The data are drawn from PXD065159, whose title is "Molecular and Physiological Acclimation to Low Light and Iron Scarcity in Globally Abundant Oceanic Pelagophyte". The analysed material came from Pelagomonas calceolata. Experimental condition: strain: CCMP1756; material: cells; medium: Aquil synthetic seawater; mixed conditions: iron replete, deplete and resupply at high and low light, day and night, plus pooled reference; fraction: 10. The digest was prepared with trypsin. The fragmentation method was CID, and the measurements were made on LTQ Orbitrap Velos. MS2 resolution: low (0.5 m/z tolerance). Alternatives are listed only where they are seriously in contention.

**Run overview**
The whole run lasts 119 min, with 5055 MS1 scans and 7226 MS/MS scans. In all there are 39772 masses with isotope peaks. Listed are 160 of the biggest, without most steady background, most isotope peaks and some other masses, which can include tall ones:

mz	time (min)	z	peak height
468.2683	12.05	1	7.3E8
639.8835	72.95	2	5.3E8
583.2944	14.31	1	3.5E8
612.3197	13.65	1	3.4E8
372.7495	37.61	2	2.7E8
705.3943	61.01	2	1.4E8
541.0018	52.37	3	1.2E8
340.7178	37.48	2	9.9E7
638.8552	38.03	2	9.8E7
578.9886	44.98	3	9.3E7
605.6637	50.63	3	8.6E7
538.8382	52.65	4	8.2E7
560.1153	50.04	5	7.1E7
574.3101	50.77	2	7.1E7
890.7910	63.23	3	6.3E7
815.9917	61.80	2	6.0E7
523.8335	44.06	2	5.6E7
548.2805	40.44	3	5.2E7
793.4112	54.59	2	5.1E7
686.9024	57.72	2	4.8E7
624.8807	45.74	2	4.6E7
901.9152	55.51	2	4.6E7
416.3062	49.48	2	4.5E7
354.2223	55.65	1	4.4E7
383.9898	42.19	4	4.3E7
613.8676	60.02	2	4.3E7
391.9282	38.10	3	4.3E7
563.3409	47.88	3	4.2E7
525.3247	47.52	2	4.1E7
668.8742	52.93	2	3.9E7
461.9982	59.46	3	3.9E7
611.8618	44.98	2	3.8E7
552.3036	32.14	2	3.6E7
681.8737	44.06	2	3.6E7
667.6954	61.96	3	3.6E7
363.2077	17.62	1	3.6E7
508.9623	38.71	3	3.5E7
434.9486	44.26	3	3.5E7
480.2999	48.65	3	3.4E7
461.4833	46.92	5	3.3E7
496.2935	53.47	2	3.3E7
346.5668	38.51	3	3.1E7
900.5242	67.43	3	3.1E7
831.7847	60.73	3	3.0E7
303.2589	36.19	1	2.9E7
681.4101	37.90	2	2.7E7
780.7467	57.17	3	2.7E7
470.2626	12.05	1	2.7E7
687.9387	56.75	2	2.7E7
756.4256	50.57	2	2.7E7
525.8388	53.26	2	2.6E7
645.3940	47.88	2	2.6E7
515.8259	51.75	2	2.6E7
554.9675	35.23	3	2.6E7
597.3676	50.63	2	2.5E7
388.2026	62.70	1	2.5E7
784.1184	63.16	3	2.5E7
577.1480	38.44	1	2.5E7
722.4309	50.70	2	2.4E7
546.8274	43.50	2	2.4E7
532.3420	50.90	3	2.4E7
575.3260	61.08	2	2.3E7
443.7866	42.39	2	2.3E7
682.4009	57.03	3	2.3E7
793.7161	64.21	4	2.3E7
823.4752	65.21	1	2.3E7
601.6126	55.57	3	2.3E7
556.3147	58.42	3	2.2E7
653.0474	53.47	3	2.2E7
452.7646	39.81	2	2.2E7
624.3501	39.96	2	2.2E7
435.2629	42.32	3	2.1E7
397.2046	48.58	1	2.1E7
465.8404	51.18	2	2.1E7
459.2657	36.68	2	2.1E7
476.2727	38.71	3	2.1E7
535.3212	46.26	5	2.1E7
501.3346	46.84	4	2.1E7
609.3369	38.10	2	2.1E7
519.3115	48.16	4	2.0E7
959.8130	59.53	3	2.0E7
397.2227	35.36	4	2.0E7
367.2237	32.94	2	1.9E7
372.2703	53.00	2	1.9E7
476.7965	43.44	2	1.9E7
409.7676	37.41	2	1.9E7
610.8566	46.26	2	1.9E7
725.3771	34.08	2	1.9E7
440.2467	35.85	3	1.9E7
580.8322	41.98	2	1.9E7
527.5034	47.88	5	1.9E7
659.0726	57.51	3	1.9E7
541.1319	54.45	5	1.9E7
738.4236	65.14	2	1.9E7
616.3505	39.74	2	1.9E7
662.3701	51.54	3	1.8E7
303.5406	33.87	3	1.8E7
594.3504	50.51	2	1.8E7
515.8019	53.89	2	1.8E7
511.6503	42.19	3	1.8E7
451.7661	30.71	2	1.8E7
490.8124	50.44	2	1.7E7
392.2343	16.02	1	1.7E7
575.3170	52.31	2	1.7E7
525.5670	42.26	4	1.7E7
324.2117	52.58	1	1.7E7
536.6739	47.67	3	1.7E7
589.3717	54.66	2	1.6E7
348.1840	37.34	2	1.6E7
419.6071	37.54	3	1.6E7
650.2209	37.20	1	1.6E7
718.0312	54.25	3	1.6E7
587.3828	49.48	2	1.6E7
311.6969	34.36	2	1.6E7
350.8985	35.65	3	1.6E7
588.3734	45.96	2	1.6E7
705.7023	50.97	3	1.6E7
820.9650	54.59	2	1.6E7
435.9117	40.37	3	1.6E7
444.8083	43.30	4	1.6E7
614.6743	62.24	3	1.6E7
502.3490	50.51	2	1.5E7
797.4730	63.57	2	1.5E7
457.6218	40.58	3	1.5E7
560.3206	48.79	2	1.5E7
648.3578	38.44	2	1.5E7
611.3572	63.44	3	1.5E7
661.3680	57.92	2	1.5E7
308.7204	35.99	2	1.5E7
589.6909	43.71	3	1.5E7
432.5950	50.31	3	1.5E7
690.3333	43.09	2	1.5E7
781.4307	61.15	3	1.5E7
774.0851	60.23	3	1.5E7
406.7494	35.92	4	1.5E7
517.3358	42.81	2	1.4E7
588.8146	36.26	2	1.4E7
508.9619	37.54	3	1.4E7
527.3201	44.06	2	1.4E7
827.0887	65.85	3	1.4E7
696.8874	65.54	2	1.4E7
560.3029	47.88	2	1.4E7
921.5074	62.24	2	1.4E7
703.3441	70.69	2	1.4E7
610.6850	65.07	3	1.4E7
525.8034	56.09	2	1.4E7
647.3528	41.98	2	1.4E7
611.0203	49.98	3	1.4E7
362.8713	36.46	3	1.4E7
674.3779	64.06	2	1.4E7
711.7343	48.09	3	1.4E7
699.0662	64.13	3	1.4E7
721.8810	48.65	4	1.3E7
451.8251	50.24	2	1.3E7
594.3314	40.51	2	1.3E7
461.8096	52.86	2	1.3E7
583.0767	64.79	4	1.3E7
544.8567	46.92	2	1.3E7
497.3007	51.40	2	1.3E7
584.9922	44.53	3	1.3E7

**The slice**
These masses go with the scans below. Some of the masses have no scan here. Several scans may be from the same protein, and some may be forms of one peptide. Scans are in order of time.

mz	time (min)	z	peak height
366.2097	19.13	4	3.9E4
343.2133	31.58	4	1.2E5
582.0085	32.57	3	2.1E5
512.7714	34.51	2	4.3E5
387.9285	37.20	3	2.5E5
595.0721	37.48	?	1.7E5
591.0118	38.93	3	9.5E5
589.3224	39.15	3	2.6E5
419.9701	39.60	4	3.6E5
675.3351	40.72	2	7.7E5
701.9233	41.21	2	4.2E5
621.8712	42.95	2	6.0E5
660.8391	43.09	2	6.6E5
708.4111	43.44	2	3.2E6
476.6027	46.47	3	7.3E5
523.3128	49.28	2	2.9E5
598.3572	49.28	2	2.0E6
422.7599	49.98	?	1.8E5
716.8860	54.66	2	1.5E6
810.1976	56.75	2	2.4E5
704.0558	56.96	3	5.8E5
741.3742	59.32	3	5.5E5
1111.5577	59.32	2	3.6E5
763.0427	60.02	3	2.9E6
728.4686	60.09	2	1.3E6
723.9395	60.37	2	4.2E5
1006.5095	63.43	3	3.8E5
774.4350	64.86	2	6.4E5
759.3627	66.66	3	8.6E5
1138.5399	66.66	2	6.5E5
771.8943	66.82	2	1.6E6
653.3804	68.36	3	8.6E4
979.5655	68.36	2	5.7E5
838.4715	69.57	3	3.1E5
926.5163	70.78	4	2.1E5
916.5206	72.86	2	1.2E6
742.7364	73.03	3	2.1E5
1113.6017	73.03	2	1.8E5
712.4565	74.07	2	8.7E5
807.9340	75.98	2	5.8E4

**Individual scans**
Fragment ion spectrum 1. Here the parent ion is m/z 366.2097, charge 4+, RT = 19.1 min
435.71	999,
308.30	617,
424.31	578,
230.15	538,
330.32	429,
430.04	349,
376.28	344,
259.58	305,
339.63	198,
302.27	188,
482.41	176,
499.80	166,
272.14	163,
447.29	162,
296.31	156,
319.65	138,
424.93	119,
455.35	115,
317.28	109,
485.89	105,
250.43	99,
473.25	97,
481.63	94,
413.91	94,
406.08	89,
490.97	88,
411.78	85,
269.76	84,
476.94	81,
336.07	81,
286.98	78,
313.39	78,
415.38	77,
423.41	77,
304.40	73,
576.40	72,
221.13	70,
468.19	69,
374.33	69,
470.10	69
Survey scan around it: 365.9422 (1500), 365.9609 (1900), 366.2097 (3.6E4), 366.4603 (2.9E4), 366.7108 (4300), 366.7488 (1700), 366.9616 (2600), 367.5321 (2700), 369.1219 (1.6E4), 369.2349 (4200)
Interpreted peaks: nothing assigned
Rank 1: no confident match

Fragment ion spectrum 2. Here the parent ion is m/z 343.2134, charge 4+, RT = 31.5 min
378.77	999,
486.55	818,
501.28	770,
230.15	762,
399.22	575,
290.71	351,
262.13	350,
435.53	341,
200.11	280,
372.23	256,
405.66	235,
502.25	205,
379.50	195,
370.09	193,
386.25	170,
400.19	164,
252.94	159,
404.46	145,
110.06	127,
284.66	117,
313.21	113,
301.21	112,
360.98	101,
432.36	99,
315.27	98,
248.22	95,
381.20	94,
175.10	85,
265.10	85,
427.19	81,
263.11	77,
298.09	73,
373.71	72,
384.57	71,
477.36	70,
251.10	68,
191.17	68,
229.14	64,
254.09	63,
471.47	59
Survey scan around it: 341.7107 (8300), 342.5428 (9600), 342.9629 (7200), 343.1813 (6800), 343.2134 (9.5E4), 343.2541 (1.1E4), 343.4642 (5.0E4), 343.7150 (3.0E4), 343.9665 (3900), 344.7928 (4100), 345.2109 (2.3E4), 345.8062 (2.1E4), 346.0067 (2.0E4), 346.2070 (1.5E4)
Interpreted peaks: 175.10: y1, 262.13: y2, 399.22: y3, 200.11: y3++, 378.77: y4++, 435.53: y5++, 290.71: y5+++, 301.21: b1, 372.23: b2, 501.28: b3, 486.55: b5++, 381.20: y3-H2O, 477.36: b5-H2O++, 110.06: immonium H, 400.19: y3 isotope, 502.25: b3 isotope
Rank 1: (tmt)-AAELK(tmt)HSR
P(correct): 65%
Alternatives: (tmt)-AAEIK(tmt)HSR (35%)
I/L variants: identical fragment masses.

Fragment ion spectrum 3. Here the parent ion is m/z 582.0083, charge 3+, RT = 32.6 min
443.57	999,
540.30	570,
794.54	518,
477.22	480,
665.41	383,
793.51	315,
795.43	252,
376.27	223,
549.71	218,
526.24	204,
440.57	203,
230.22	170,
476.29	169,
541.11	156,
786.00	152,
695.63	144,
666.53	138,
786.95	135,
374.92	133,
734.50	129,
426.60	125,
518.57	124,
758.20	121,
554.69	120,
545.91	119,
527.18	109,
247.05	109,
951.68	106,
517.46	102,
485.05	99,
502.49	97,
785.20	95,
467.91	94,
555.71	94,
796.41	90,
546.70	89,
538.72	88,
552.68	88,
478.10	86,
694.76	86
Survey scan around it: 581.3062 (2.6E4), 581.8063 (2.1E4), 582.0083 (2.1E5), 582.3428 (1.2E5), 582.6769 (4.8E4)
Interpreted peaks: 376.27: y1, 477.22: y2, 665.41: y4, 793.51: y5, 951.68: b8, 476.29: b8++, 540.30: b9++, 478.10: y2 isotope, 666.53: y4 isotope
Rank 1: (tmt)-ARPGTPAAQSTTK(tmt)
P(correct): 99%
Alternatives: none close

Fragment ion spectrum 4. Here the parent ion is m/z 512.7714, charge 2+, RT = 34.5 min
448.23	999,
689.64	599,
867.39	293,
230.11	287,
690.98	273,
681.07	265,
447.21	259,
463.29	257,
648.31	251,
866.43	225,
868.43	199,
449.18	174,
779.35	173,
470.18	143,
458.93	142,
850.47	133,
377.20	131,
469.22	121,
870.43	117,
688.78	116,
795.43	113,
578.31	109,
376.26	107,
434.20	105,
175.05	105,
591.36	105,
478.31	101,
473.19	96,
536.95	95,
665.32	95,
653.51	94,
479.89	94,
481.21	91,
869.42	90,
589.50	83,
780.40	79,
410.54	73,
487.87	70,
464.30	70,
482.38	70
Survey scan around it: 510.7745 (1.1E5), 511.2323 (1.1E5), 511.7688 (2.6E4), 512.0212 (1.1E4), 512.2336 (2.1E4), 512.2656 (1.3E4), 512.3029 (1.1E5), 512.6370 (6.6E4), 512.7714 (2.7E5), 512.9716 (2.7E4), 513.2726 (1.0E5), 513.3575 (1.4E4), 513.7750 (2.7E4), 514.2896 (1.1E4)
Interpreted peaks: 175.05: y1, 447.21: y4, 591.36: y6, 648.31: y7, 377.20: b1, 434.20: b2, 578.31: b4, 665.32: b5, 779.35: b6, 850.47: b7, 780.40: b6 isotope
Rank 1: (tmt)-FGSGSNAR
P(correct): 99%
Alternatives: none close

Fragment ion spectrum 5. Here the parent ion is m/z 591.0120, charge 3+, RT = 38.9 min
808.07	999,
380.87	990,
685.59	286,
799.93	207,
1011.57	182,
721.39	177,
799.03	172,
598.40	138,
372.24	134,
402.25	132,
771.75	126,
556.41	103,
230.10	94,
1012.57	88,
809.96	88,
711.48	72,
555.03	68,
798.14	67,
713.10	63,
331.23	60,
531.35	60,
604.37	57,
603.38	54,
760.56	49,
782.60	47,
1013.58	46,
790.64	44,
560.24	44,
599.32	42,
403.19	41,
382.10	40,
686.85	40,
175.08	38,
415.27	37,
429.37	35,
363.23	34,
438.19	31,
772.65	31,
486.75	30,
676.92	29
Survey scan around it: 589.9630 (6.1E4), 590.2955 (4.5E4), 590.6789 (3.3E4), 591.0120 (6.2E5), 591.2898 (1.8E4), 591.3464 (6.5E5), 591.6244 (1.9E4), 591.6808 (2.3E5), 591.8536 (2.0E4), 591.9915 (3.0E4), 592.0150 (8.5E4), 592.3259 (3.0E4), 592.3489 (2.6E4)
Interpreted peaks: 175.08: y1, 760.56: y5, 380.87: y5++, 438.19: y6++, 685.59: y11++, 721.39: y12++, 331.23: b1, 402.25: b2, 598.40: b4, 711.48: b5, 782.60: b6, 1011.57: b8, 799.03: b12++, 429.37: y6-H2O++, 403.19: b2 isotope, 599.32: b4 isotope, 1012.57: b8 isotope
Rank 1: (tmt)-TAPVIANDGK(tmt)GNR
P(correct): 99%
Alternatives: none close

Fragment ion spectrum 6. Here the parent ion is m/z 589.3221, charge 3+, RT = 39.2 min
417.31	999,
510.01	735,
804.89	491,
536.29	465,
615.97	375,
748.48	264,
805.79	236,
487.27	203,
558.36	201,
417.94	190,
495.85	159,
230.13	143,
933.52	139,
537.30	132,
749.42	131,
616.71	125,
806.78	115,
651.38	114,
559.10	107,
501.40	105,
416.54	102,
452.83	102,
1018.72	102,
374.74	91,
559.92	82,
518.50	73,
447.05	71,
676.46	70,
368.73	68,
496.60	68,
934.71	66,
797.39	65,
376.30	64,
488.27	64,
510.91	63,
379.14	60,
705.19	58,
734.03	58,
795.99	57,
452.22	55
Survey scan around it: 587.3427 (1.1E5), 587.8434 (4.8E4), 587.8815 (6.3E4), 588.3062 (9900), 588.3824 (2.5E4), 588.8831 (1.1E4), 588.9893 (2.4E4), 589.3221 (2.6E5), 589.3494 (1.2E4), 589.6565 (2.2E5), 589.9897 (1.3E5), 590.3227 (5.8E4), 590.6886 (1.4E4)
Interpreted peaks: 376.30: y1, 536.29: y2, 651.38: y3, 748.48: y4, 374.74: y4++, 933.52: y6, 417.31: b3++, 452.83: b4++, 1018.72: b5, 510.01: b5++, 558.36: b6++, 615.97: b7++, 537.30: y2 isotope, 749.42: y4 isotope, 934.71: y6 isotope
Rank 1: (tmt)-K(tmt)MDANPDC(cam)K(tmt)
P(correct): 99%
Alternatives: none close

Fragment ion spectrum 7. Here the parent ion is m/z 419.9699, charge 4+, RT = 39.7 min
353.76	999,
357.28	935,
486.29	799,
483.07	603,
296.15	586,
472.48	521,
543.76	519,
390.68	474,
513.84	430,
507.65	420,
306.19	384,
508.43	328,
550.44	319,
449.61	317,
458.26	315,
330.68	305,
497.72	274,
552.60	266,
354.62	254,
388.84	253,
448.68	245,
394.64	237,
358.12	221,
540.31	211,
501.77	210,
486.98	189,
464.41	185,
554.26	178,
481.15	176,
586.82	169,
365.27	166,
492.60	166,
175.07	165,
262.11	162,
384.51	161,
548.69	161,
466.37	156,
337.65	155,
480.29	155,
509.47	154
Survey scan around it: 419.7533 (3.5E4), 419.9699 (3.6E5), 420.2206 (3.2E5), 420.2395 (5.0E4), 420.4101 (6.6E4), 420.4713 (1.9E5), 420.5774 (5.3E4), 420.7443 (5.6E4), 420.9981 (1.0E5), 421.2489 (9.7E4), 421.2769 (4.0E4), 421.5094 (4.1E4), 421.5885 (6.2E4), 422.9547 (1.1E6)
Interpreted peaks: 175.07: y1, 306.19: y2, 353.76: y5++, 483.07: y7++, 540.31: y8++, 357.28: b4++, 486.29: b6++, 543.76: b7++
Rank 1: (tmt)-LRVDEEDREMR
P(correct): 70%
Alternatives: none close

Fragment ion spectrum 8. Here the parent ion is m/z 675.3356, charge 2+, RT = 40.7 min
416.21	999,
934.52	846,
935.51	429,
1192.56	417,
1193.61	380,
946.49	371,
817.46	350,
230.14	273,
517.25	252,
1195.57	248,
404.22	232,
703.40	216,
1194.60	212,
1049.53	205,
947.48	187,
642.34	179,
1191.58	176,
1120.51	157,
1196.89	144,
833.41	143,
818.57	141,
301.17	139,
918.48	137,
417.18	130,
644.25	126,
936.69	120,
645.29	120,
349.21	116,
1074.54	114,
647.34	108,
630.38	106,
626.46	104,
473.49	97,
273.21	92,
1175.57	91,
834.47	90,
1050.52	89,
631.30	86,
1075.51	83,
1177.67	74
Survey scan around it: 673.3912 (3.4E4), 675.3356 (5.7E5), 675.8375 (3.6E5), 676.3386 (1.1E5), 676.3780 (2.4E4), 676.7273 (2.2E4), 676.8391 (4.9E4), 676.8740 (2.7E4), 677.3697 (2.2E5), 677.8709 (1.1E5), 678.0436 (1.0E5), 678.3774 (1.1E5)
Interpreted peaks: 404.22: y3, 647.34: y5, 833.41: y6, 934.52: y7, 1049.53: y8, 301.17: b1, 416.21: b2, 517.25: b3, 703.40: b4, 817.46: b5, 946.49: b6, 1074.54: b7, 1175.57: b8, 630.38: y5-NH3, 273.21: a1, 918.48: a6, 417.18: b2 isotope, 818.57: b5 isotope, 834.47: y6 isotope, 935.51: y7 isotope, 947.48: b6 isotope, 1050.52: y8 isotope, 1075.51: b7 isotope
Rank 1: (tmt)-ADTWNEQTR
P(correct): 99%
Alternatives: none close

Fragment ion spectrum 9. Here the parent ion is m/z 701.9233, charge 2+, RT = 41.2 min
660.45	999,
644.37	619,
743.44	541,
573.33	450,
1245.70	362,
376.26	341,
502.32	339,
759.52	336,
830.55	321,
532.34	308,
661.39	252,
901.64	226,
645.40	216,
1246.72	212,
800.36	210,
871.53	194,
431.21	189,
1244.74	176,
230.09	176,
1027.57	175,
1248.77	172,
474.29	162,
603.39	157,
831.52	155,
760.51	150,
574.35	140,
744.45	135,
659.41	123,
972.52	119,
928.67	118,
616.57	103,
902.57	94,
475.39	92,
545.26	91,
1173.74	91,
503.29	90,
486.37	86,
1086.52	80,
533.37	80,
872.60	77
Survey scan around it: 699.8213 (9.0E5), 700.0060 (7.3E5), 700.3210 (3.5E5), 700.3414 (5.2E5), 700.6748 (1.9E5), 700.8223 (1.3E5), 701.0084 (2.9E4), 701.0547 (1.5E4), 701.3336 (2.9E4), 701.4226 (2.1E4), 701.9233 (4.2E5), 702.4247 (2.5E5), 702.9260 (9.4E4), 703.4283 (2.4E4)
Interpreted peaks: 376.26: y1, 475.39: y2, 532.34: y3, 603.39: y4, 660.45: y5, 759.52: y6, 830.55: y7, 901.64: y8, 972.52: y9, 1086.52: y10, 431.21: b2, 502.32: b3, 573.33: b4, 644.37: b5, 743.44: b6, 800.36: b7, 871.53: b8, 1027.57: b10, 474.29: a3, 545.26: a4, 503.29: b3 isotope, 533.37: y3 isotope, 574.35: b4 isotope, 645.40: b5 isotope, 661.39: y5 isotope, 744.45: b6 isotope, 760.51: y6 isotope, 831.52: y7 isotope, 872.60: b8 isotope, 902.57: y8 isotope
Rank 1: (tmt)-SNAAAVGAGVK(tmt)
P(correct): 99%
Alternatives: none close

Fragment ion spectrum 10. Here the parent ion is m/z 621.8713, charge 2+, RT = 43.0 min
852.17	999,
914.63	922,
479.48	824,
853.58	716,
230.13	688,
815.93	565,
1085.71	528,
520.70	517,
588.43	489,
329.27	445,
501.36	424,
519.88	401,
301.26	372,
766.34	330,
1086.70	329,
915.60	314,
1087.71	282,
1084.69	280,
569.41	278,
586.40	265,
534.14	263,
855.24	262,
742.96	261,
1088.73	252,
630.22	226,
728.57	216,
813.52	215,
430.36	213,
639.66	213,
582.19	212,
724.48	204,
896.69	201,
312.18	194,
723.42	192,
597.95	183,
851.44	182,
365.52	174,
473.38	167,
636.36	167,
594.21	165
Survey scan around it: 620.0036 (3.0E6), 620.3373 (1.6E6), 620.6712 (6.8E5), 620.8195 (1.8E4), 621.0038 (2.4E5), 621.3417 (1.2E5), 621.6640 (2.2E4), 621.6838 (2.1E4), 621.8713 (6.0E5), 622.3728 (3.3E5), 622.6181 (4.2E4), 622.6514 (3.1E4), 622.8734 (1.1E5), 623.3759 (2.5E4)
Interpreted peaks: 813.52: y8, 430.36: b2, 501.36: b3, 728.57: b5, 312.18: y3-NH3, 724.48: y7-H2O, 896.69: b7-H2O, 301.26: a1, 473.38: a3, 329.27: y3 or b1, 914.63: y9 or b7
Rank 1: (tmt)-VTAVQSVGPR
P(correct): 99%
Alternatives: none close

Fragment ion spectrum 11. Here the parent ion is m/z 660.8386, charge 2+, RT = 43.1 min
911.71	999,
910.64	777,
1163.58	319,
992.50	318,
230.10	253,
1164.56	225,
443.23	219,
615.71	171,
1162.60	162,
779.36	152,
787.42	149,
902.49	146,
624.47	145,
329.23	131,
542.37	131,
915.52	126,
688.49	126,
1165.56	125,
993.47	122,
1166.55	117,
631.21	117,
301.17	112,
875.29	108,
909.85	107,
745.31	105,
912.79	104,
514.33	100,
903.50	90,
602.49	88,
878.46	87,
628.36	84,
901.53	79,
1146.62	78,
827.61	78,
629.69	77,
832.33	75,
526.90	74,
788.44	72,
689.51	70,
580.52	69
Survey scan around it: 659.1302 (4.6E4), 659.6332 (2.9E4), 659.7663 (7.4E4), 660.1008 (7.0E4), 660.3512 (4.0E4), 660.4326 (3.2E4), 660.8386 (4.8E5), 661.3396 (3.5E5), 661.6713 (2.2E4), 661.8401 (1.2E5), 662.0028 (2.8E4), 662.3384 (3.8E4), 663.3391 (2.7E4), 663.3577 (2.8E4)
Interpreted peaks: 779.36: y6, 878.46: y7, 992.50: y8, 329.23: b1, 443.23: b2, 542.37: b3, 787.42: b5, 915.52: b6, 1146.62: b8, 301.17: a1, 514.33: a3, 788.44: b5 isotope, 993.47: y8 isotope
Rank 1: (tmt)-VNVNMQC(cam)AR
P(correct): 99%
Alternatives: none close

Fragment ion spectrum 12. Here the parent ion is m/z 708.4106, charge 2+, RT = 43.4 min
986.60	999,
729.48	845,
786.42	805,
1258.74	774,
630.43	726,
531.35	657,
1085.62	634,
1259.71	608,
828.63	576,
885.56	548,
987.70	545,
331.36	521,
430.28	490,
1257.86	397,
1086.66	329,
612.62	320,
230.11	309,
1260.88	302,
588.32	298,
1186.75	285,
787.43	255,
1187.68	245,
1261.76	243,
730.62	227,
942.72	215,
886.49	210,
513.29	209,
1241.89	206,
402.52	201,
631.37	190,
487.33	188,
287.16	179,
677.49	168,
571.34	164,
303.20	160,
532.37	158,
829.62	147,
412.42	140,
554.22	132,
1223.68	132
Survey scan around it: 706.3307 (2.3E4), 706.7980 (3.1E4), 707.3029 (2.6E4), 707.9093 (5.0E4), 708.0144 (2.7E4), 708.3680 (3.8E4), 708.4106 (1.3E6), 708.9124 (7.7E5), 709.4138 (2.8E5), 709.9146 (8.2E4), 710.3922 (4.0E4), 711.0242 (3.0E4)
Interpreted peaks: 588.32: y6, 786.42: y8, 885.56: y9, 986.60: y10, 1085.62: y11, 331.36: b1, 430.28: b2, 531.35: b3, 630.43: b4, 729.48: b5, 828.63: b6, 942.72: b7, 571.34: y6-NH3, 412.42: b2-H2O, 513.29: b3-H2O, 1223.68: b11-H2O, 303.20: a1, 532.37: b3 isotope, 631.37: b4 isotope, 730.62: b5 isotope, 787.43: y8 isotope, 829.62: b6 isotope, 886.49: y9 isotope, 987.70: y10 isotope, 1086.66: y11 isotope
Rank 1: (tmt)-TVTVVVNQGGGR
P(correct): 99%
Alternatives: none close

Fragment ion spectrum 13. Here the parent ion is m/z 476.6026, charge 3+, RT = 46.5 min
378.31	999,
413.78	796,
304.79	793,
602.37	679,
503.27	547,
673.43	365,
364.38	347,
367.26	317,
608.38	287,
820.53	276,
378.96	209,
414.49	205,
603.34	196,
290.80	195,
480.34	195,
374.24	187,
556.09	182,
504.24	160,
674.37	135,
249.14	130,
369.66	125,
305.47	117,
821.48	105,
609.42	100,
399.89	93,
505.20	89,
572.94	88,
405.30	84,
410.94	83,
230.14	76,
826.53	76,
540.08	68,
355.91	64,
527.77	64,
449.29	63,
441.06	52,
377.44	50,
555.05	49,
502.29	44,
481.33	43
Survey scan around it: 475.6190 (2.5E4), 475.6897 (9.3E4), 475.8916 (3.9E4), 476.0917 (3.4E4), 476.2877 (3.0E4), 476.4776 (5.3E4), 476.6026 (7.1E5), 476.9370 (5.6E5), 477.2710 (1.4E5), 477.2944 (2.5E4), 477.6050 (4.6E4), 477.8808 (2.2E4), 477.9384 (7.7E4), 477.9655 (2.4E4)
Interpreted peaks: 374.24: y3, 503.27: y4, 602.37: y5, 673.43: y6, 820.53: y7, 410.94: y7++, 367.26: b1, 480.34: b2, 608.38: b3, 304.79: b3++, 378.31: b4++, 826.53: b5, 413.78: b5++, 527.77: b7++, 481.33: b2 isotope, 504.24: y4 isotope, 603.34: y5 isotope, 609.42: b3 isotope, 674.37: y6 isotope, 821.48: y7 isotope
Rank 1: (tmt)-HLQFAVEQAR
P(correct): 99%
Alternatives: none close

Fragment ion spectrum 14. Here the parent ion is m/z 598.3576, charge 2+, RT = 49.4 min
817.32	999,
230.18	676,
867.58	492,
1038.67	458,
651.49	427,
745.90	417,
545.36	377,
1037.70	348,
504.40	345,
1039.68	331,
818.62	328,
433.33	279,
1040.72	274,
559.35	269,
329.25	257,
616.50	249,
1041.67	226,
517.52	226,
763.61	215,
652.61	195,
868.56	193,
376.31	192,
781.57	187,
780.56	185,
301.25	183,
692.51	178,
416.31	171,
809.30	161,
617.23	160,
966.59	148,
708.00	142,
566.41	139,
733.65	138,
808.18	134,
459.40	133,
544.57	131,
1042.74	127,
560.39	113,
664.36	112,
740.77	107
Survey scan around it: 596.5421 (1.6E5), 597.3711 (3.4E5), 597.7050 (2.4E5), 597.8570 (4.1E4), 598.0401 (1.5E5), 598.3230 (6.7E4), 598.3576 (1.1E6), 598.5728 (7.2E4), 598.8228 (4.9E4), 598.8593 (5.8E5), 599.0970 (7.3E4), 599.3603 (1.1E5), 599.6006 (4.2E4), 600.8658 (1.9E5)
Interpreted peaks: 376.31: y1, 433.33: y2, 504.40: y3, 651.49: y4, 780.56: y5, 867.58: y6, 329.25: b1, 416.31: b2, 545.36: b3, 692.51: b4, 301.25: a1, 517.52: a3, 652.61: y4 isotope, 868.56: y6 isotope
Rank 1: (tmt)-VSEFAGK(tmt)
P(correct): 99%
Alternatives: none close

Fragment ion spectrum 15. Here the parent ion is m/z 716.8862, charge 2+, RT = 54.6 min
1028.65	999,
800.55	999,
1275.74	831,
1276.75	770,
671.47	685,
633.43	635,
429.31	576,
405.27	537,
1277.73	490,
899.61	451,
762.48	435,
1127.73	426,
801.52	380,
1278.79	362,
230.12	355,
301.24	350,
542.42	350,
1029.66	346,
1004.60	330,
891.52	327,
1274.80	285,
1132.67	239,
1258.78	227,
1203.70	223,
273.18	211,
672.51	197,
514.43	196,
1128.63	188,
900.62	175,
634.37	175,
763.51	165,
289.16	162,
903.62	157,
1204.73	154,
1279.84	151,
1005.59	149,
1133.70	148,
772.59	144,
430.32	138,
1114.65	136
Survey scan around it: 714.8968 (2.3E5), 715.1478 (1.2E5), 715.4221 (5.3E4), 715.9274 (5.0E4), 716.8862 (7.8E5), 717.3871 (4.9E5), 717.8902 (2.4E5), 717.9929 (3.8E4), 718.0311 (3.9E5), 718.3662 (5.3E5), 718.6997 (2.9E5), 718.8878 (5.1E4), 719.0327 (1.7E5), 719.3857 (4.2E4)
Interpreted peaks: 405.27: y3, 633.43: y5, 762.48: y6, 891.52: y7, 1004.60: y8, 1132.67: y9, 301.24: b1, 429.31: b2, 542.42: b3, 671.47: b4, 800.55: b5, 899.61: b6, 1028.65: b7, 1127.73: b8, 1258.78: b9, 289.16: y2-NH3, 1114.65: y9-H2O, 273.18: a1, 514.43: a3, 430.32: b2 isotope, 634.37: y5 isotope, 672.51: b4 isotope, 763.51: y6 isotope, 801.52: b5 isotope, 900.62: b6 isotope, 1005.59: y8 isotope, 1029.66: b7 isotope, 1128.63: b8 isotope, 1133.70: y9 isotope
Rank 1: (tmt)-AQLEEVEVMR
P(correct): 99%
Alternatives: none close

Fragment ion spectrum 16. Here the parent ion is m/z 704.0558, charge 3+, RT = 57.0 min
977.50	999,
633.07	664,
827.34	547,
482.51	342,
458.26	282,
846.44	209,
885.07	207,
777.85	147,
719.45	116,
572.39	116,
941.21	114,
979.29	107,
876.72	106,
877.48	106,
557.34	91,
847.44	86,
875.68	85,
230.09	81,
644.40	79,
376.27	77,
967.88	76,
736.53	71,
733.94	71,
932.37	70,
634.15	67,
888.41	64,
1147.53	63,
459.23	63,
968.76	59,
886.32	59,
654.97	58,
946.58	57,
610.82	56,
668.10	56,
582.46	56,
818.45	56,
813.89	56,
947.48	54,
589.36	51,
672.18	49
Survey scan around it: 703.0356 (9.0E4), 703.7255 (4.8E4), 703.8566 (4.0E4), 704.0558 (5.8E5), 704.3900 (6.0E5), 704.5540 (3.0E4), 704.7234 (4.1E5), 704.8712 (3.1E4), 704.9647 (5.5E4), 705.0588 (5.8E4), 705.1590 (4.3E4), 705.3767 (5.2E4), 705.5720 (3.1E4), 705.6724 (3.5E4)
Interpreted peaks: 376.27: y1, 589.36: y3, 736.53: y4, 482.51: y7++, 582.46: y9++, 633.07: y10++, 733.94: y12++, 777.85: y13++, 827.34: y14++, 458.26: b2, 230.09: b2++, 557.34: b3, 644.40: b4, 846.44: b6, 1147.53: b9, 572.39: y3-NH3, 719.45: y4-NH3, 946.58: y7-NH3, 875.68: y15-H2O++, 459.23: b2 isotope, 847.44: b6 isotope
Rank 1: (tmt)-LDVSSDTAEAGVFGRK(tmt)
P(correct): 99%
Alternatives: none close

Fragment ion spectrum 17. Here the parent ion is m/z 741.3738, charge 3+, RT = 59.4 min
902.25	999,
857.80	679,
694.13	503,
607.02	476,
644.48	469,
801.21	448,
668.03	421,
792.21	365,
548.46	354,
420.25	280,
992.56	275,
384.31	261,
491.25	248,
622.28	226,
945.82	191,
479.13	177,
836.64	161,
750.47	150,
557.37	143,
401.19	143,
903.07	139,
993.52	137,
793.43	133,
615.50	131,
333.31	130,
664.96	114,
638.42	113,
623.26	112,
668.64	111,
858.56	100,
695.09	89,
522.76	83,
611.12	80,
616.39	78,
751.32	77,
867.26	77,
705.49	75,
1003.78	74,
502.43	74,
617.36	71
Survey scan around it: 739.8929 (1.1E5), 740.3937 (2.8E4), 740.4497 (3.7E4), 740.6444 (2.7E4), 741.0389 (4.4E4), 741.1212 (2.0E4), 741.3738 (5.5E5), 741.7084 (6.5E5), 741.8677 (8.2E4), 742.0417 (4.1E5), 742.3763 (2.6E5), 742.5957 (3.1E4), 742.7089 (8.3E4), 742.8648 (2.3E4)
Interpreted peaks: 333.31: y3, 420.25: y4, 491.25: y5, 622.28: y6, 992.56: y10, 617.36: b3, 522.76: b7++, 644.48: b10++, 694.13: b11++, 750.47: b12++, 801.21: b13++, 902.25: b15++, 945.82: b16++, 705.49: y7-H2O, 607.02: b9-H2O++, 792.21: b13-H2O++, 623.26: y6 isotope, 993.52: y10 isotope
Rank 1: (tmt)-MQQNPESSVGVLTMASTGR
P(correct): 90%
Alternatives: none close

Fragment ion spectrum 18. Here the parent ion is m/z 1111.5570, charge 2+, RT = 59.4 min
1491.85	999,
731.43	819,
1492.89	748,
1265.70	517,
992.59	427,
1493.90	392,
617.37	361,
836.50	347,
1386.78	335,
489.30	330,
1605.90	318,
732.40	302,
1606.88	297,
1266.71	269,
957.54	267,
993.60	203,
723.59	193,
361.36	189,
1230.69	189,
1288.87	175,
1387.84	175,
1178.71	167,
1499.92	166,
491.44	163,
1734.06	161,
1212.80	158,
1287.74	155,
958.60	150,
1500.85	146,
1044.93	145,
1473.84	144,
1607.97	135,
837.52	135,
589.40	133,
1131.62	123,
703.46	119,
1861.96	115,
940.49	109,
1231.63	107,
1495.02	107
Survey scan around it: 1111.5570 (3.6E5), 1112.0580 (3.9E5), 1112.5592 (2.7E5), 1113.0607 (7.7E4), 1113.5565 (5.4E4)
The same neutral mass as scan 17, in a different charge state and at about the same time. Recurring here: that scan's b3, y5 and y10.
Interpreted peaks: 491.44: y5, 723.59: y7, 836.50: y8, 992.59: y10, 1178.71: y12, 1265.70: y13, 1491.85: y15, 1605.90: y16, 1734.06: y17, 1861.96: y18, 361.36: b1, 489.30: b2, 617.37: b3, 731.43: b4, 957.54: b6, 1131.62: b8, 1230.69: b9, 1287.74: b10, 1386.78: b11, 1499.92: b12, 1473.84: y15-H2O, 940.49: b6-NH3, 1212.80: b9-H2O, 589.40: a3, 703.46: a4, 732.40: b4 isotope, 837.52: y8 isotope, 958.60: b6 isotope, 993.60: y10 isotope, 1231.63: b9 isotope, 1266.71: y13 isotope, 1387.84: b11 isotope, 1492.89: y15 isotope, 1500.85: b12 isotope, 1606.88: y16 isotope
Rank 1: (tmt)-MQQNPESSVGVLTMASTGR
P(correct): 99%
Alternatives: none close

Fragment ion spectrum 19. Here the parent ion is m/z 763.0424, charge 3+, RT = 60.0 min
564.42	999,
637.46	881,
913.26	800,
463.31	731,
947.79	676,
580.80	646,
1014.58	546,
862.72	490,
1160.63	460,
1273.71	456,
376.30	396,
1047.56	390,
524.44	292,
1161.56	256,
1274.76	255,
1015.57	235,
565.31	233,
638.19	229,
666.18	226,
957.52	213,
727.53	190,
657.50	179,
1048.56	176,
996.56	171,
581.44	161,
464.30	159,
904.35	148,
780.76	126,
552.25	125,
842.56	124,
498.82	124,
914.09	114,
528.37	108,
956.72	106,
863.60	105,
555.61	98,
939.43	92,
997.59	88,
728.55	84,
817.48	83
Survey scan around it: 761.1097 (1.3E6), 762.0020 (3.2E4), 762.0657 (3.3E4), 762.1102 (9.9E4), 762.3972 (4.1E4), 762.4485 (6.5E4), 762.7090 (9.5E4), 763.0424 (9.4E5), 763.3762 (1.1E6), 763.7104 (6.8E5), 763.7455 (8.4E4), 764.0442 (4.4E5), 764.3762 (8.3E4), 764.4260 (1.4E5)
Interpreted peaks: 842.56: y9, 957.52: y10, 1014.58: y11, 581.44: y12++, 638.19: y13++, 1273.71: b9, 666.18: b10++, 780.76: b13++, 498.82: y11-H2O++, 996.56: b7-NH3 or y11-H2O, 1015.57: y11 isotope
Rank 1: (tmt)-GDWQPLSIFGDGGGPRDGNI
P(correct): 70%
Alternatives: none close

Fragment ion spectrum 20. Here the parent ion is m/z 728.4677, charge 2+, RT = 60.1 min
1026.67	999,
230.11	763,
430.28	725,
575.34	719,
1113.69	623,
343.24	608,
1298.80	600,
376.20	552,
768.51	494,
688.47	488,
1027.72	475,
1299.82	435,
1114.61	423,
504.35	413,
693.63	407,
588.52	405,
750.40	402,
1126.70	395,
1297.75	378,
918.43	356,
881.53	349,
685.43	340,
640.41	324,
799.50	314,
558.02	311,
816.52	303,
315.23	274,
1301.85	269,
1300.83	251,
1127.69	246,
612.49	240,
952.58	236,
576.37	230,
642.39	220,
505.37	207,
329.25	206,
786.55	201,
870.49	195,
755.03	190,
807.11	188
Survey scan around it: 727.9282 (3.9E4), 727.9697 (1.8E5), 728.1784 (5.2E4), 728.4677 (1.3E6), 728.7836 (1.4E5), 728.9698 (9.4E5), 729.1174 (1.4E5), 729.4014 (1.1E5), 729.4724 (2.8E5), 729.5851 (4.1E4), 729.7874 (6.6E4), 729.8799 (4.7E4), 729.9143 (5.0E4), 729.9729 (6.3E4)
Interpreted peaks: 376.20: y1, 504.35: y2, 575.34: y3, 688.47: y4, 816.52: y5, 1026.67: y7, 1113.69: y8, 343.24: b1, 430.28: b2, 640.41: b4, 768.51: b5, 881.53: b6, 952.58: b7, 315.23: a1, 612.49: a4, 576.37: y3 isotope, 1027.72: y7 isotope, 1114.61: y8 isotope
Rank 1: (tmt)-LSPLQLAQK(tmt)
P(correct): 99%
Alternatives: none close

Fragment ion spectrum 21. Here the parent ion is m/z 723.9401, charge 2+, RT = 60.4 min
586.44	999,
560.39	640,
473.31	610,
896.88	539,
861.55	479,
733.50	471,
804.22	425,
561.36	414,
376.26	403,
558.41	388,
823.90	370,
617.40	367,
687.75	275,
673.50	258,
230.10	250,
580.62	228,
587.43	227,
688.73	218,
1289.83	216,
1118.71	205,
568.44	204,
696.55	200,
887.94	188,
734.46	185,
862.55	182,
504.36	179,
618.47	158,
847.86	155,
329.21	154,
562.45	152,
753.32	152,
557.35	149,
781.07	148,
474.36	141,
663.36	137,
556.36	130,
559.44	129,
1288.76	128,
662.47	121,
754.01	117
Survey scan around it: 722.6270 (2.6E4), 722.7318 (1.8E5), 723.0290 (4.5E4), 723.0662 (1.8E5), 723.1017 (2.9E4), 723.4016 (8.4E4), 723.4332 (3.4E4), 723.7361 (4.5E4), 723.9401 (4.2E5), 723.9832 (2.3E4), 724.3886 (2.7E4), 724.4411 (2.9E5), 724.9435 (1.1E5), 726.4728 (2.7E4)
Interpreted peaks: 376.26: y1, 560.39: y3, 617.40: y4, 861.55: y6, 1118.71: y9, 329.21: b1, 473.31: b3, 586.44: b4, 733.50: b5, 696.55: y5-H2O, 568.44: b4-H2O, 558.41: a4, 474.36: b3 isotope, 587.43: b4 isotope, 618.47: y4 isotope, 734.46: b5 isotope, 862.55: y6 isotope
Rank 1: (tmt)-VGSLFPGPSK(tmt)
P(correct): 99%
Alternatives: none close

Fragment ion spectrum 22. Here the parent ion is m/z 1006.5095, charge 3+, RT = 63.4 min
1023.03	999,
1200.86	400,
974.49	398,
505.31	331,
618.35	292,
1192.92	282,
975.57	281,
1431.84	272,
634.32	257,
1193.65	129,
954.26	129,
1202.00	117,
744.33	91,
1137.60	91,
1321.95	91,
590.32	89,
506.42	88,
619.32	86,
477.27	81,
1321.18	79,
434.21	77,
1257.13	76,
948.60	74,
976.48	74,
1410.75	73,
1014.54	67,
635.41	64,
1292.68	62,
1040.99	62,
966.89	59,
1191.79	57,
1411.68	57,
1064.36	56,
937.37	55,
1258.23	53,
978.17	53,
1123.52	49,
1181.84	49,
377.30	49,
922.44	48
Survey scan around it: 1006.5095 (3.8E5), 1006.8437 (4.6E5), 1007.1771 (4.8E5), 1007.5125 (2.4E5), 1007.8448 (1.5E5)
Interpreted peaks: 634.32: y5, 937.37: y8, 1123.52: y9, 1200.86: y22++, 1292.68: y24++, 1321.18: y25++, 377.30: b1, 434.21: b2, 618.35: b4, 974.49: b8, 1040.99: b18++, 1192.92: b21++, 1191.79: y22-H2O++, 1410.75: b12-NH3, 477.27: a3, 590.32: a4, 505.31: y4 or b3, 619.32: b4 isotope, 635.41: y5 isotope, 975.57: b8 isotope, 1411.68: b12-NH3 isotope
Rank 1: (tmt)-FGAIPSGDLPSRELGPAWTSDETQTR
P(correct): 90%
Alternatives: none close

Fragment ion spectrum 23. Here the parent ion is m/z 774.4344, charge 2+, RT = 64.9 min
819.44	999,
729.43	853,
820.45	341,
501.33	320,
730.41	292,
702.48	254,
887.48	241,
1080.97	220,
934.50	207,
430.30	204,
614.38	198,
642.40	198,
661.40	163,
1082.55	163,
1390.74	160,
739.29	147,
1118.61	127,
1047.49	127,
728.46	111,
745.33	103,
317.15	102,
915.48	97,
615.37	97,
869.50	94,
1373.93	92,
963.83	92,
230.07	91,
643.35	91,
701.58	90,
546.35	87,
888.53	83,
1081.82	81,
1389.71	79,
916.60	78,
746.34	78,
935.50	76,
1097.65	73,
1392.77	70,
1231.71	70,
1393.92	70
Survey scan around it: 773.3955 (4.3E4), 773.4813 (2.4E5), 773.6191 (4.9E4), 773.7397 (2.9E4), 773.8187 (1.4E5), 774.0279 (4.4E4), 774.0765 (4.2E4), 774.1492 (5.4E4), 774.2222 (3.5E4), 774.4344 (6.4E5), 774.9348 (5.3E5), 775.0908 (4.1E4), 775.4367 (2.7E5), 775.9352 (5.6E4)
Interpreted peaks: 661.40: y5, 819.44: y7, 934.50: y8, 1047.49: y9, 1118.61: y10, 1231.71: y11, 317.15: b1, 430.30: b2, 501.33: b3, 614.38: b4, 729.43: b5, 887.48: b7, 1097.65: b9, 546.35: y4-H2O, 745.33: y6-NH3, 869.50: b7-H2O, 615.37: b4 isotope, 730.41: b5 isotope, 820.45: y7 isotope, 888.53: b7 isotope, 935.50: y8 isotope
Rank 1: (tmt)-SLAIDGTPLFER
P(correct): 99%
Alternatives: none close

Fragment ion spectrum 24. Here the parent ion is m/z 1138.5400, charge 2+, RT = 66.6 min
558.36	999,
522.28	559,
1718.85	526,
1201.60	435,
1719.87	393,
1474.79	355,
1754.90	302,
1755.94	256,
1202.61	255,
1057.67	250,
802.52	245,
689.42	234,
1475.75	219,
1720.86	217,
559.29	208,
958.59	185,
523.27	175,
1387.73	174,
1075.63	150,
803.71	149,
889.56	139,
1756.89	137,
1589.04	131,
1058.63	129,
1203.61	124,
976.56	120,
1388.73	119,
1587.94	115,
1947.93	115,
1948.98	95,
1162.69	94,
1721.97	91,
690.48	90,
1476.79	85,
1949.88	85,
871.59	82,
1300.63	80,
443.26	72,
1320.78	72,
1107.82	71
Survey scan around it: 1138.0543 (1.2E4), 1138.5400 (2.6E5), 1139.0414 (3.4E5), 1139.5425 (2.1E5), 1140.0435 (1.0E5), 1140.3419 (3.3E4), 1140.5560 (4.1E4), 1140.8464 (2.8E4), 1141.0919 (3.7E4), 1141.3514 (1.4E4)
Interpreted peaks: 522.28: y4, 1201.60: y11, 1300.63: y12, 1387.73: y13, 1474.79: y14, 1587.94: y15, 1718.85: y16, 1947.93: y18, 443.26: b2, 558.36: b3, 689.42: b4, 802.52: b5, 889.56: b6, 976.56: b7, 1075.63: b8, 1162.69: b9, 1320.78: b11, 1754.90: b15, 871.59: b6-H2O, 958.59: b7-H2O, 1057.67: b8-H2O, 523.27: y4 isotope, 559.29: b3 isotope, 690.48: b4 isotope, 803.71: b5 isotope, 1202.61: y11 isotope, 1388.73: y13 isotope, 1475.75: y14 isotope, 1589.04: y15 isotope, 1719.87: y16 isotope, 1755.94: b15 isotope, 1948.98: y18 isotope
Rank 1: (tmt)-VNDMLSSVSGTTSMDAFER
P(correct): 99%
Alternatives: none close

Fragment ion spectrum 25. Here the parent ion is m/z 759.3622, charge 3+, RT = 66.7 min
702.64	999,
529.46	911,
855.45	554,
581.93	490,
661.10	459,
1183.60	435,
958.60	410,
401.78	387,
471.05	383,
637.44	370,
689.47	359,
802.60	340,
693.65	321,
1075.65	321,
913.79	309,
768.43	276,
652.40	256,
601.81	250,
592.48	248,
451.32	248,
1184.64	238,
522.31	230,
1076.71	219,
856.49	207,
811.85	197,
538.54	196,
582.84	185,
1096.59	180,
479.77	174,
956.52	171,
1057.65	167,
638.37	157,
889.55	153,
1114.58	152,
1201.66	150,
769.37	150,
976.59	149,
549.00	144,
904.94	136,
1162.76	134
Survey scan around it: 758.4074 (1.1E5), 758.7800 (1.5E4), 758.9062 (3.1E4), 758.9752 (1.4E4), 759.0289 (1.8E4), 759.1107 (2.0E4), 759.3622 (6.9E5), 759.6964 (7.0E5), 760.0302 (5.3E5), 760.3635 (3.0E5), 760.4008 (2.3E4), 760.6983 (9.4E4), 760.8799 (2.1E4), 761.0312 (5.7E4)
Same neutral mass as scan 24, in a different charge state and at about the same time. Shared peaks include that scan's b4, b5, b6, b7, b8, b9 and y4.
Interpreted peaks: 451.32: y3, 522.31: y4, 637.44: y5, 768.43: y6, 855.45: y7, 956.52: y8, 529.46: y9++, 1114.58: y10, 689.47: b4, 802.60: b5, 889.55: b6, 976.59: b7, 1075.65: b8, 538.54: b8++, 1162.76: b9, 581.93: b9++, 661.10: b11++, 913.79: b16++, 1096.59: y10-H2O, 549.00: y10-H2O++, 592.48: y11-H2O++, 958.60: b7-H2O, 702.64: b12-H2O++, 1057.65: b8-H2O or y9, 1201.66: y11 or b10-H2O, 638.37: y5 isotope, 769.37: y6 isotope, 856.49: y7 isotope, 1076.71: b8 isotope
Rank 1: (tmt)-VNDMLSSVSGTTSMDAFER
P(correct): 99%
Alternatives: none close

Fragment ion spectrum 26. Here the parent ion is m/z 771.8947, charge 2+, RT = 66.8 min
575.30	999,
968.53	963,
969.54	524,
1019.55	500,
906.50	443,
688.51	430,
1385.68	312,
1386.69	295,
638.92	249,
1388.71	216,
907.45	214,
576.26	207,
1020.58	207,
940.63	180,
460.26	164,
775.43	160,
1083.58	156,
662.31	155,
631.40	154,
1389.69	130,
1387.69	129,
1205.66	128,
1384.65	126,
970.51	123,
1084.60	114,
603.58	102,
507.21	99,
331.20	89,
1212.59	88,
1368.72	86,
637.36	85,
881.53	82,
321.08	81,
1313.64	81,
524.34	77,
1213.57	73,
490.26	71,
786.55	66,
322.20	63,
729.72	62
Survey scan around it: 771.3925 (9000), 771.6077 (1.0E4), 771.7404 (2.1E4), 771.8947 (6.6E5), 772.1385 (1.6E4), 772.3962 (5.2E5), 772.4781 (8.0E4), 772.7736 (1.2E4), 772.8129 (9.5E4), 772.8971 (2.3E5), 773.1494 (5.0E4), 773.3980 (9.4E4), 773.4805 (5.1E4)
Interpreted peaks: 524.34: y3, 637.36: y4, 881.53: y6, 968.53: y7, 1083.58: y8, 1212.59: y9, 331.20: b1, 460.26: b2, 575.30: b3, 662.31: b4, 775.43: b5, 906.50: b6, 1019.55: b7, 1205.66: b8, 1368.72: b9, 507.21: y3-NH3, 576.26: b3 isotope, 907.45: b6 isotope, 969.54: y7 isotope, 1020.58: b7 isotope, 1084.60: y8 isotope, 1213.57: y9 isotope
Rank 1: (tmt)-TEDSLMLWYR
P(correct): 99%
Alternatives: none close

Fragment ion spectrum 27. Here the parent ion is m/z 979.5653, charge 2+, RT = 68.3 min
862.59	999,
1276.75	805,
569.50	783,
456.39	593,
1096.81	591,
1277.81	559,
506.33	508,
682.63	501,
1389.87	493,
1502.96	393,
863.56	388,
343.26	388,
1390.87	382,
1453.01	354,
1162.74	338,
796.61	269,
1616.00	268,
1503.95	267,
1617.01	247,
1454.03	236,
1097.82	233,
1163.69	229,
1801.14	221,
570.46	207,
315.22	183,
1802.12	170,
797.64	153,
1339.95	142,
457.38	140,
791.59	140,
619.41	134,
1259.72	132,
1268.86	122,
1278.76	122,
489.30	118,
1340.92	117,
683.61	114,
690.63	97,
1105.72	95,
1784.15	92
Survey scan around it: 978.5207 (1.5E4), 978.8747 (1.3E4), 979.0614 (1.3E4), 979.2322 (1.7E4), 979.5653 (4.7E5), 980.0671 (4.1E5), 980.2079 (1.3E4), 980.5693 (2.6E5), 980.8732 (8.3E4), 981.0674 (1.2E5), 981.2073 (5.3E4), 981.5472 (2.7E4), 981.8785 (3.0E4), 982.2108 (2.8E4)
Interpreted peaks: 506.33: y4, 619.41: y5, 690.63: y6, 791.59: y7, 862.59: y8, 1105.72: y10, 1162.74: y11, 1276.75: y12, 1389.87: y13, 1502.96: y14, 1616.00: y15, 343.26: b1, 456.39: b2, 569.50: b3, 682.63: b4, 796.61: b5, 1096.81: b8, 1268.86: b10, 1339.95: b11, 1453.01: b12, 1784.15: b15, 1259.72: y12-NH3, 489.30: y9++ or y4-NH3, 457.38: b2 isotope, 570.46: b3 isotope, 683.61: b4 isotope, 797.64: b5 isotope, 863.56: y8 isotope, 1097.82: b8 isotope, 1163.69: y11 isotope, 1277.81: y12 isotope, 1340.92: b11 isotope, 1390.87: y13 isotope, 1454.03: b12 isotope, 1503.95: y14 isotope, 1617.01: y15 isotope
Rank 1: (tmt)-LLLINGQDATALPYAR
P(correct): 99%
Alternatives: none close

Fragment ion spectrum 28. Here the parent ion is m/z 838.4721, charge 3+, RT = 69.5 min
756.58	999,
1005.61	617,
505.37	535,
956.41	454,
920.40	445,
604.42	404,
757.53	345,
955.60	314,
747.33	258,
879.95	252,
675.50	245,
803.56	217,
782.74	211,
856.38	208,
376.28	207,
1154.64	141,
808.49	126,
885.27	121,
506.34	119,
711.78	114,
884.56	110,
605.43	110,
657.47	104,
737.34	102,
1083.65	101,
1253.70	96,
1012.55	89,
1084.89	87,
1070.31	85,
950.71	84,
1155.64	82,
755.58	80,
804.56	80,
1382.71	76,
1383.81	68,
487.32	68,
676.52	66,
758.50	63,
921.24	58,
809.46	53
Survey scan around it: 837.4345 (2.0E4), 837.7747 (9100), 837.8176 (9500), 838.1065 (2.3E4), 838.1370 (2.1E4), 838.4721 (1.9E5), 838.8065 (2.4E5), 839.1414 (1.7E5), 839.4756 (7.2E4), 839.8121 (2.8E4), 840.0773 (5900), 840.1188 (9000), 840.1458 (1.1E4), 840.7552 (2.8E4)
Interpreted peaks: 376.28: y1, 505.37: y2, 604.42: y3, 675.50: y4, 803.56: y6, 879.95: y15++, 657.47: b5, 756.58: b6, 711.78: b12++, 747.33: b13++, 856.38: b15++, 884.56: b16++, 920.40: b17++, 955.60: b18++, 487.32: y2-H2O, 782.74: y13++ or b14++, 950.71: b8 or y7, 506.34: y2 isotope, 605.43: y3 isotope, 676.52: y4 isotope, 757.53: b6 isotope, 804.56: y6 isotope
Rank 1: (tmt)-SALGVVPPDDQLAAFGAAVEK(tmt)
P(correct): 90%
Alternatives: none close

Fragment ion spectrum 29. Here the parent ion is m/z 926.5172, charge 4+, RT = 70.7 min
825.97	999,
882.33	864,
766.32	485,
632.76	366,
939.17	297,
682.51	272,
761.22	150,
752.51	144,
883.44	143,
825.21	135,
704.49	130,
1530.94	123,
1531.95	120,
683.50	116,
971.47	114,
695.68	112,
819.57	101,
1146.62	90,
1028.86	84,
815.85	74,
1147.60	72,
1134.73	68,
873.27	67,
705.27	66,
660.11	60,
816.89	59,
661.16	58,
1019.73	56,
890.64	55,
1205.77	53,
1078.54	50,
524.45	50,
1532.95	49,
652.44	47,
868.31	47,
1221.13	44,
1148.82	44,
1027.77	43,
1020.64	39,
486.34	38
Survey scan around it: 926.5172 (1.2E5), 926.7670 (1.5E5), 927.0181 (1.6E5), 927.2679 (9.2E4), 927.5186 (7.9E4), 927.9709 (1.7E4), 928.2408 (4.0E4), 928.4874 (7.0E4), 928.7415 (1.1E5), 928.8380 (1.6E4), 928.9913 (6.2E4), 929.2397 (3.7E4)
Interpreted peaks: 486.34: y4, 682.51: y6, 819.57: y7, 890.64: y8, 1134.73: y10, 1205.77: y11, 660.11: y12++, 1530.94: y14, 815.85: y15++, 971.47: y18++, 1027.77: y19++, 1221.13: y23++, 524.45: b5++, 632.76: b7++, 704.49: b9++, 761.22: b10++, 882.33: b12++, 695.68: b9-H2O++, 1028.86: b15-H2O++, 766.32: y21+++ or y14++, 683.50: y6 isotope, 1531.95: y14 isotope
Rank 1: (tmt)-DK(tmt)FVVTDGSLELLPTVPDLADEAHPVTLPR
P(correct): 99%
Alternatives: none close

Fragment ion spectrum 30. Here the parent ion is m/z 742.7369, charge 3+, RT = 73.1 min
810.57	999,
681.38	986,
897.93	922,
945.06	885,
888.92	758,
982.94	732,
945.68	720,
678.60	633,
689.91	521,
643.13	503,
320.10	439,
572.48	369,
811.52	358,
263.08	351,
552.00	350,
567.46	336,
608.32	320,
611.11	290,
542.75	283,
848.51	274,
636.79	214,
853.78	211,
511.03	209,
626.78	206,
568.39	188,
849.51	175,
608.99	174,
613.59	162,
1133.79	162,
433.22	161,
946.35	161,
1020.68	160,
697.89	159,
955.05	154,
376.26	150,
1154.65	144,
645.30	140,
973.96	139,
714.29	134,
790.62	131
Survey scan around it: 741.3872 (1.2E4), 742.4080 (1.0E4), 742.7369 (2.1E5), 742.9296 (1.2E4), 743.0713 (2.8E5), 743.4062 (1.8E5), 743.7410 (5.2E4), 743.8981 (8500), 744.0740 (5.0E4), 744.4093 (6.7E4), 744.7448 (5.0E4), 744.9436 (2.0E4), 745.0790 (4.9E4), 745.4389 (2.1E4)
Interpreted peaks: 263.08: y2, 320.10: y3, 433.22: y4, 848.51: y8, 810.57: b5, 1020.68: b7, 511.03: b7++, 1133.79: b8, 611.11: b9++, 689.91: b11++, 853.78: b14++, 897.93: b15++, 982.94: b17++, 645.30: b10-H2O++, 945.06: b16-H2O++, 811.52: b5 isotope, 849.51: y8 isotope
Rank 1: (tmt)-QPNQIPIISSAAEQSIGPF
P(correct): 90%
Alternatives: none close

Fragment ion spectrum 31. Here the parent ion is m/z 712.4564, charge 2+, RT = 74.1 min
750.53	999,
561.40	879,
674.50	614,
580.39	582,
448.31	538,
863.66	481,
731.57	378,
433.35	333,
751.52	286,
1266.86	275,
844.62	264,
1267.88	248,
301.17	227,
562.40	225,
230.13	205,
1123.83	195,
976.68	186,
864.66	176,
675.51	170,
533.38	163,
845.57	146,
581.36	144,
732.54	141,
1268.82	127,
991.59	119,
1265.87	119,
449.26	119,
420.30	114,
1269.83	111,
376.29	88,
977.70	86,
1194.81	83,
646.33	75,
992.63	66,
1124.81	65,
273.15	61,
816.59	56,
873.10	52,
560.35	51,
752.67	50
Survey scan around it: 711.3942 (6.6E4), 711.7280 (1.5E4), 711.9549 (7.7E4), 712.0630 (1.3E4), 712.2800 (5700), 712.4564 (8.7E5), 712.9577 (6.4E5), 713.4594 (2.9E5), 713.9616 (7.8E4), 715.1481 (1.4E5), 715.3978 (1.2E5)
Interpreted peaks: 376.29: y1, 433.35: y2, 580.39: y3, 750.53: y5, 863.66: y6, 976.68: y7, 1123.83: y8, 301.17: b1, 448.31: b2, 561.40: b3, 674.50: b4, 731.57: b5, 844.62: b6, 991.59: b7, 273.15: a1, 420.30: a2, 533.38: a3, 816.59: a6, 449.26: b2 isotope, 581.36: y3 isotope, 675.51: b4 isotope, 732.54: b5 isotope, 751.52: y5 isotope, 845.57: b6 isotope, 864.66: y6 isotope, 977.70: y7 isotope, 992.63: b7 isotope, 1124.81: y8 isotope
Rank 1: (tmt)-AFLIGIFGK(tmt)
P(correct): 99%
Alternatives: none close

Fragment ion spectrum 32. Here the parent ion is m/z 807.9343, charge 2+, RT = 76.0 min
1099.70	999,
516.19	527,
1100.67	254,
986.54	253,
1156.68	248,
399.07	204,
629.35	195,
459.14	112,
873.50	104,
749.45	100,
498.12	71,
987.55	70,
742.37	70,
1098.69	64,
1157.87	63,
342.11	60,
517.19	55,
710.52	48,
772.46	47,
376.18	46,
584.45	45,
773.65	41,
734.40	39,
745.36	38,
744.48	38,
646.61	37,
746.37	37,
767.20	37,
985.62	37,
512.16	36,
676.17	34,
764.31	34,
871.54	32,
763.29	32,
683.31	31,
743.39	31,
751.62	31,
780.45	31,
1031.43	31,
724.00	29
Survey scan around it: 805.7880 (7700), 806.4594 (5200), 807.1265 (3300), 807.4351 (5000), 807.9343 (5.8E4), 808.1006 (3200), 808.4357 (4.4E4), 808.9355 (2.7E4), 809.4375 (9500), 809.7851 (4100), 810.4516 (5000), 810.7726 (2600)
Interpreted peaks: 459.14: y4, 516.19: y5, 629.35: y6, 742.37: y7, 871.54: y8, 1031.43: y9, 584.45: b4, 744.48: b5, 873.50: b6, 986.54: b7, 1099.70: b8, 1156.68: b9, 517.19: y5 isotope, 743.39: y7 isotope, 987.55: b7 isotope, 1100.67: b8 isotope, 1157.87: b9 isotope
Rank 1: (tmt)-GALLC(cam)ELLGPDEV
P(correct): 99%
Alternatives: none close

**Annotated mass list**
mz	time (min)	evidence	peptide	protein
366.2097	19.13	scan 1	unlabelled	-
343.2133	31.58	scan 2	(tmt)-AAELK(tmt)HSR (I or L uncertain)	Uncharacterized protein (A0A8J2X2D1)
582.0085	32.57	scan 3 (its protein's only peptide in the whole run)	(tmt)-ARPGTPAAQSTTK(tmt)	Tyrosine-protein phosphatase domain-containing protein (A0A8J2WZF7) (rests on one peptide)
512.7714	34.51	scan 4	(tmt)-FGSGSNAR	Aminotransferase class I/classII domain-containing protein (A0A8J2X264)
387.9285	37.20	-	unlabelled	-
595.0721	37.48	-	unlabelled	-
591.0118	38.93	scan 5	(tmt)-TAPVIANDGK(tmt)GNR	Uncharacterized protein (A0A8J2WVS5)
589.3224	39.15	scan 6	(tmt)-K(tmt)MDANPDC(cam)K(tmt)	Aminotransferase class I/classII domain-containing protein (A0A8J2X264)
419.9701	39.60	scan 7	(tmt)-LRVDEEDREMR (uncertain)	KOW domain-containing protein (A0A7S3ZN29), if the peptide is right
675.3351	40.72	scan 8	(tmt)-ADTWNEQTR	Replication protein A subunit (A0A8J2SMX7)
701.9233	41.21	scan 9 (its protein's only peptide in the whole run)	(tmt)-SNAAAVGAGVK(tmt)	NAD(P)-binding domain-containing protein (A0A8J2STI7) (rests on one peptide)
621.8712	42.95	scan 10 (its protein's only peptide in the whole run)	(tmt)-VTAVQSVGPR	protein-tyrosine-phosphatase (A0A8J2T0J6) (rests on one peptide)
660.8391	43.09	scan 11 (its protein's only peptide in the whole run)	(tmt)-VNVNMQC(cam)AR	Succinate-semialdehyde dehydrogenase, mitochondrial (A0A7S3ZQL4) (rests on one peptide)
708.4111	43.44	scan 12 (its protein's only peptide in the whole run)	(tmt)-TVTVVVNQGGGR	Uncharacterized protein (A0A7S4E3U1) (rests on one peptide)
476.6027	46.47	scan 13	(tmt)-HLQFAVEQAR	Uncharacterized protein (A0A8J2WVS5)
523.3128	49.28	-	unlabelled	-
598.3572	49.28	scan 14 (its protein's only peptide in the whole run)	(tmt)-VSEFAGK(tmt)	Aquaporin (A0A8J2WX22) (rests on one peptide)
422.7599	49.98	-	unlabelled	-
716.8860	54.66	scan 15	(tmt)-AQLEEVEVMR	Uncharacterized protein (A0A8J2WVS5)
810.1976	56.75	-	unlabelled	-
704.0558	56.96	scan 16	(tmt)-LDVSSDTAEAGVFGRK(tmt)	KOW domain-containing protein (A0A7S3ZN29)
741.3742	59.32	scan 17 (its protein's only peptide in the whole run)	(tmt)-MQQNPESSVGVLTMASTGR	26S proteasome regulatory subunit RPN10 (A0A7S4A015) (rests on one peptide)
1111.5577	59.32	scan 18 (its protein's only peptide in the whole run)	(tmt)-MQQNPESSVGVLTMASTGR	26S proteasome regulatory subunit RPN10 (A0A7S4A015) (rests on one peptide)
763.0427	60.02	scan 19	(tmt)-GDWQPLSIFGDGGGPRDGNI (uncertain)	Replication protein A subunit (A0A8J2SMX7), if the peptide is right
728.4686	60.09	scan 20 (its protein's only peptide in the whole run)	(tmt)-LSPLQLAQK(tmt)	Uncharacterized protein (A0A8J2X2L3) (rests on one peptide)
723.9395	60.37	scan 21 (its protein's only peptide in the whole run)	(tmt)-VGSLFPGPSK(tmt)	Methyltransferase domain-containing protein (A0A8J2SDZ6) (rests on one peptide)
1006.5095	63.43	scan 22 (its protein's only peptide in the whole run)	(tmt)-FGAIPSGDLPSRELGPAWTSDETQTR	Peptidase M16 N-terminal domain-containing protein (A0A7S3ZTF9) (rests on one peptide)
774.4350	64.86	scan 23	(tmt)-SLAIDGTPLFER	Uncharacterized protein (A0A7S4A742)
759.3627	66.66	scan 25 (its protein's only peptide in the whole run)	(tmt)-VNDMLSSVSGTTSMDAFER	PspA/IM30 family protein (A0A8J2SJN9) (rests on one peptide)
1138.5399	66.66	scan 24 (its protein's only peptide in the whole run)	(tmt)-VNDMLSSVSGTTSMDAFER	PspA/IM30 family protein (A0A8J2SJN9) (rests on one peptide)
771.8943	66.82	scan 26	(tmt)-TEDSLMLWYR	Uncharacterized protein (A0A8J2X2D1)
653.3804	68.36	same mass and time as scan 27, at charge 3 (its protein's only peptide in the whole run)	(tmt)-LLLINGQDATALPYAR	PDZ domain-containing protein (A0A8J2SCY5) (rests on one peptide)
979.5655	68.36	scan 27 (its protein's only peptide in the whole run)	(tmt)-LLLINGQDATALPYAR	PDZ domain-containing protein (A0A8J2SCY5) (rests on one peptide)
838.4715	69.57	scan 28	(tmt)-SALGVVPPDDQLAAFGAAVEK(tmt)	Uncharacterized protein (A0A7S4A742)
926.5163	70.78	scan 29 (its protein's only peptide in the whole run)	(tmt)-DK(tmt)FVVTDGSLELLPTVPDLADEAHPVTLPR	Uncharacterized protein (A0A8J2SQL8) (rests on one peptide)
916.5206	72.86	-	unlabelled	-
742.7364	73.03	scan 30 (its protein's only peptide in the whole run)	(tmt)-QPNQIPIISSAAEQSIGPF	Protein TIC 20 (A0A7S3ZZQ9) (rests on one peptide)
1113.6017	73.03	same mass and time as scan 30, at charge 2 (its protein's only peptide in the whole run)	(tmt)-QPNQIPIISSAAEQSIGPF	Protein TIC 20 (A0A7S3ZZQ9) (rests on one peptide)
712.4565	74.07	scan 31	(tmt)-AFLIGIFGK(tmt)	Uncharacterized protein (A0A8J2WVS5)
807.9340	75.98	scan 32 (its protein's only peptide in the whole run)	(tmt)-GALLC(cam)ELLGPDEV	Uncharacterized protein (A0A8J2X1U9) (rests on one peptide)

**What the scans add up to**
- Scans 2 and 26: 2 peptides of Uncharacterized protein (PECAL_5P20630, A0A8J2X2D1). These scans cover residues 106-123 of its 282 residues.
- Scans 4 and 6: 2 peptides of Aminotransferase class I/classII domain-containing protein (PECAL_3P12090, A0A8J2X264). These scans cover residues 148-156 and 364-371 of its 440 residues.
- Scans 5, 13, 15 and 31: 4 peptides of Uncharacterized protein (PECAL_2P24290, A0A8J2WVS5). These scans cover residues 194-206, 335-343, 406-415 and 539-548 of its 608 residues.
- Scans 23 and 28: 2 peptides of Uncharacterized protein (PCAL00307_LOCUS21016, A0A7S4A742). These scans cover residues 322-342 and 369-380 of its 524 residues.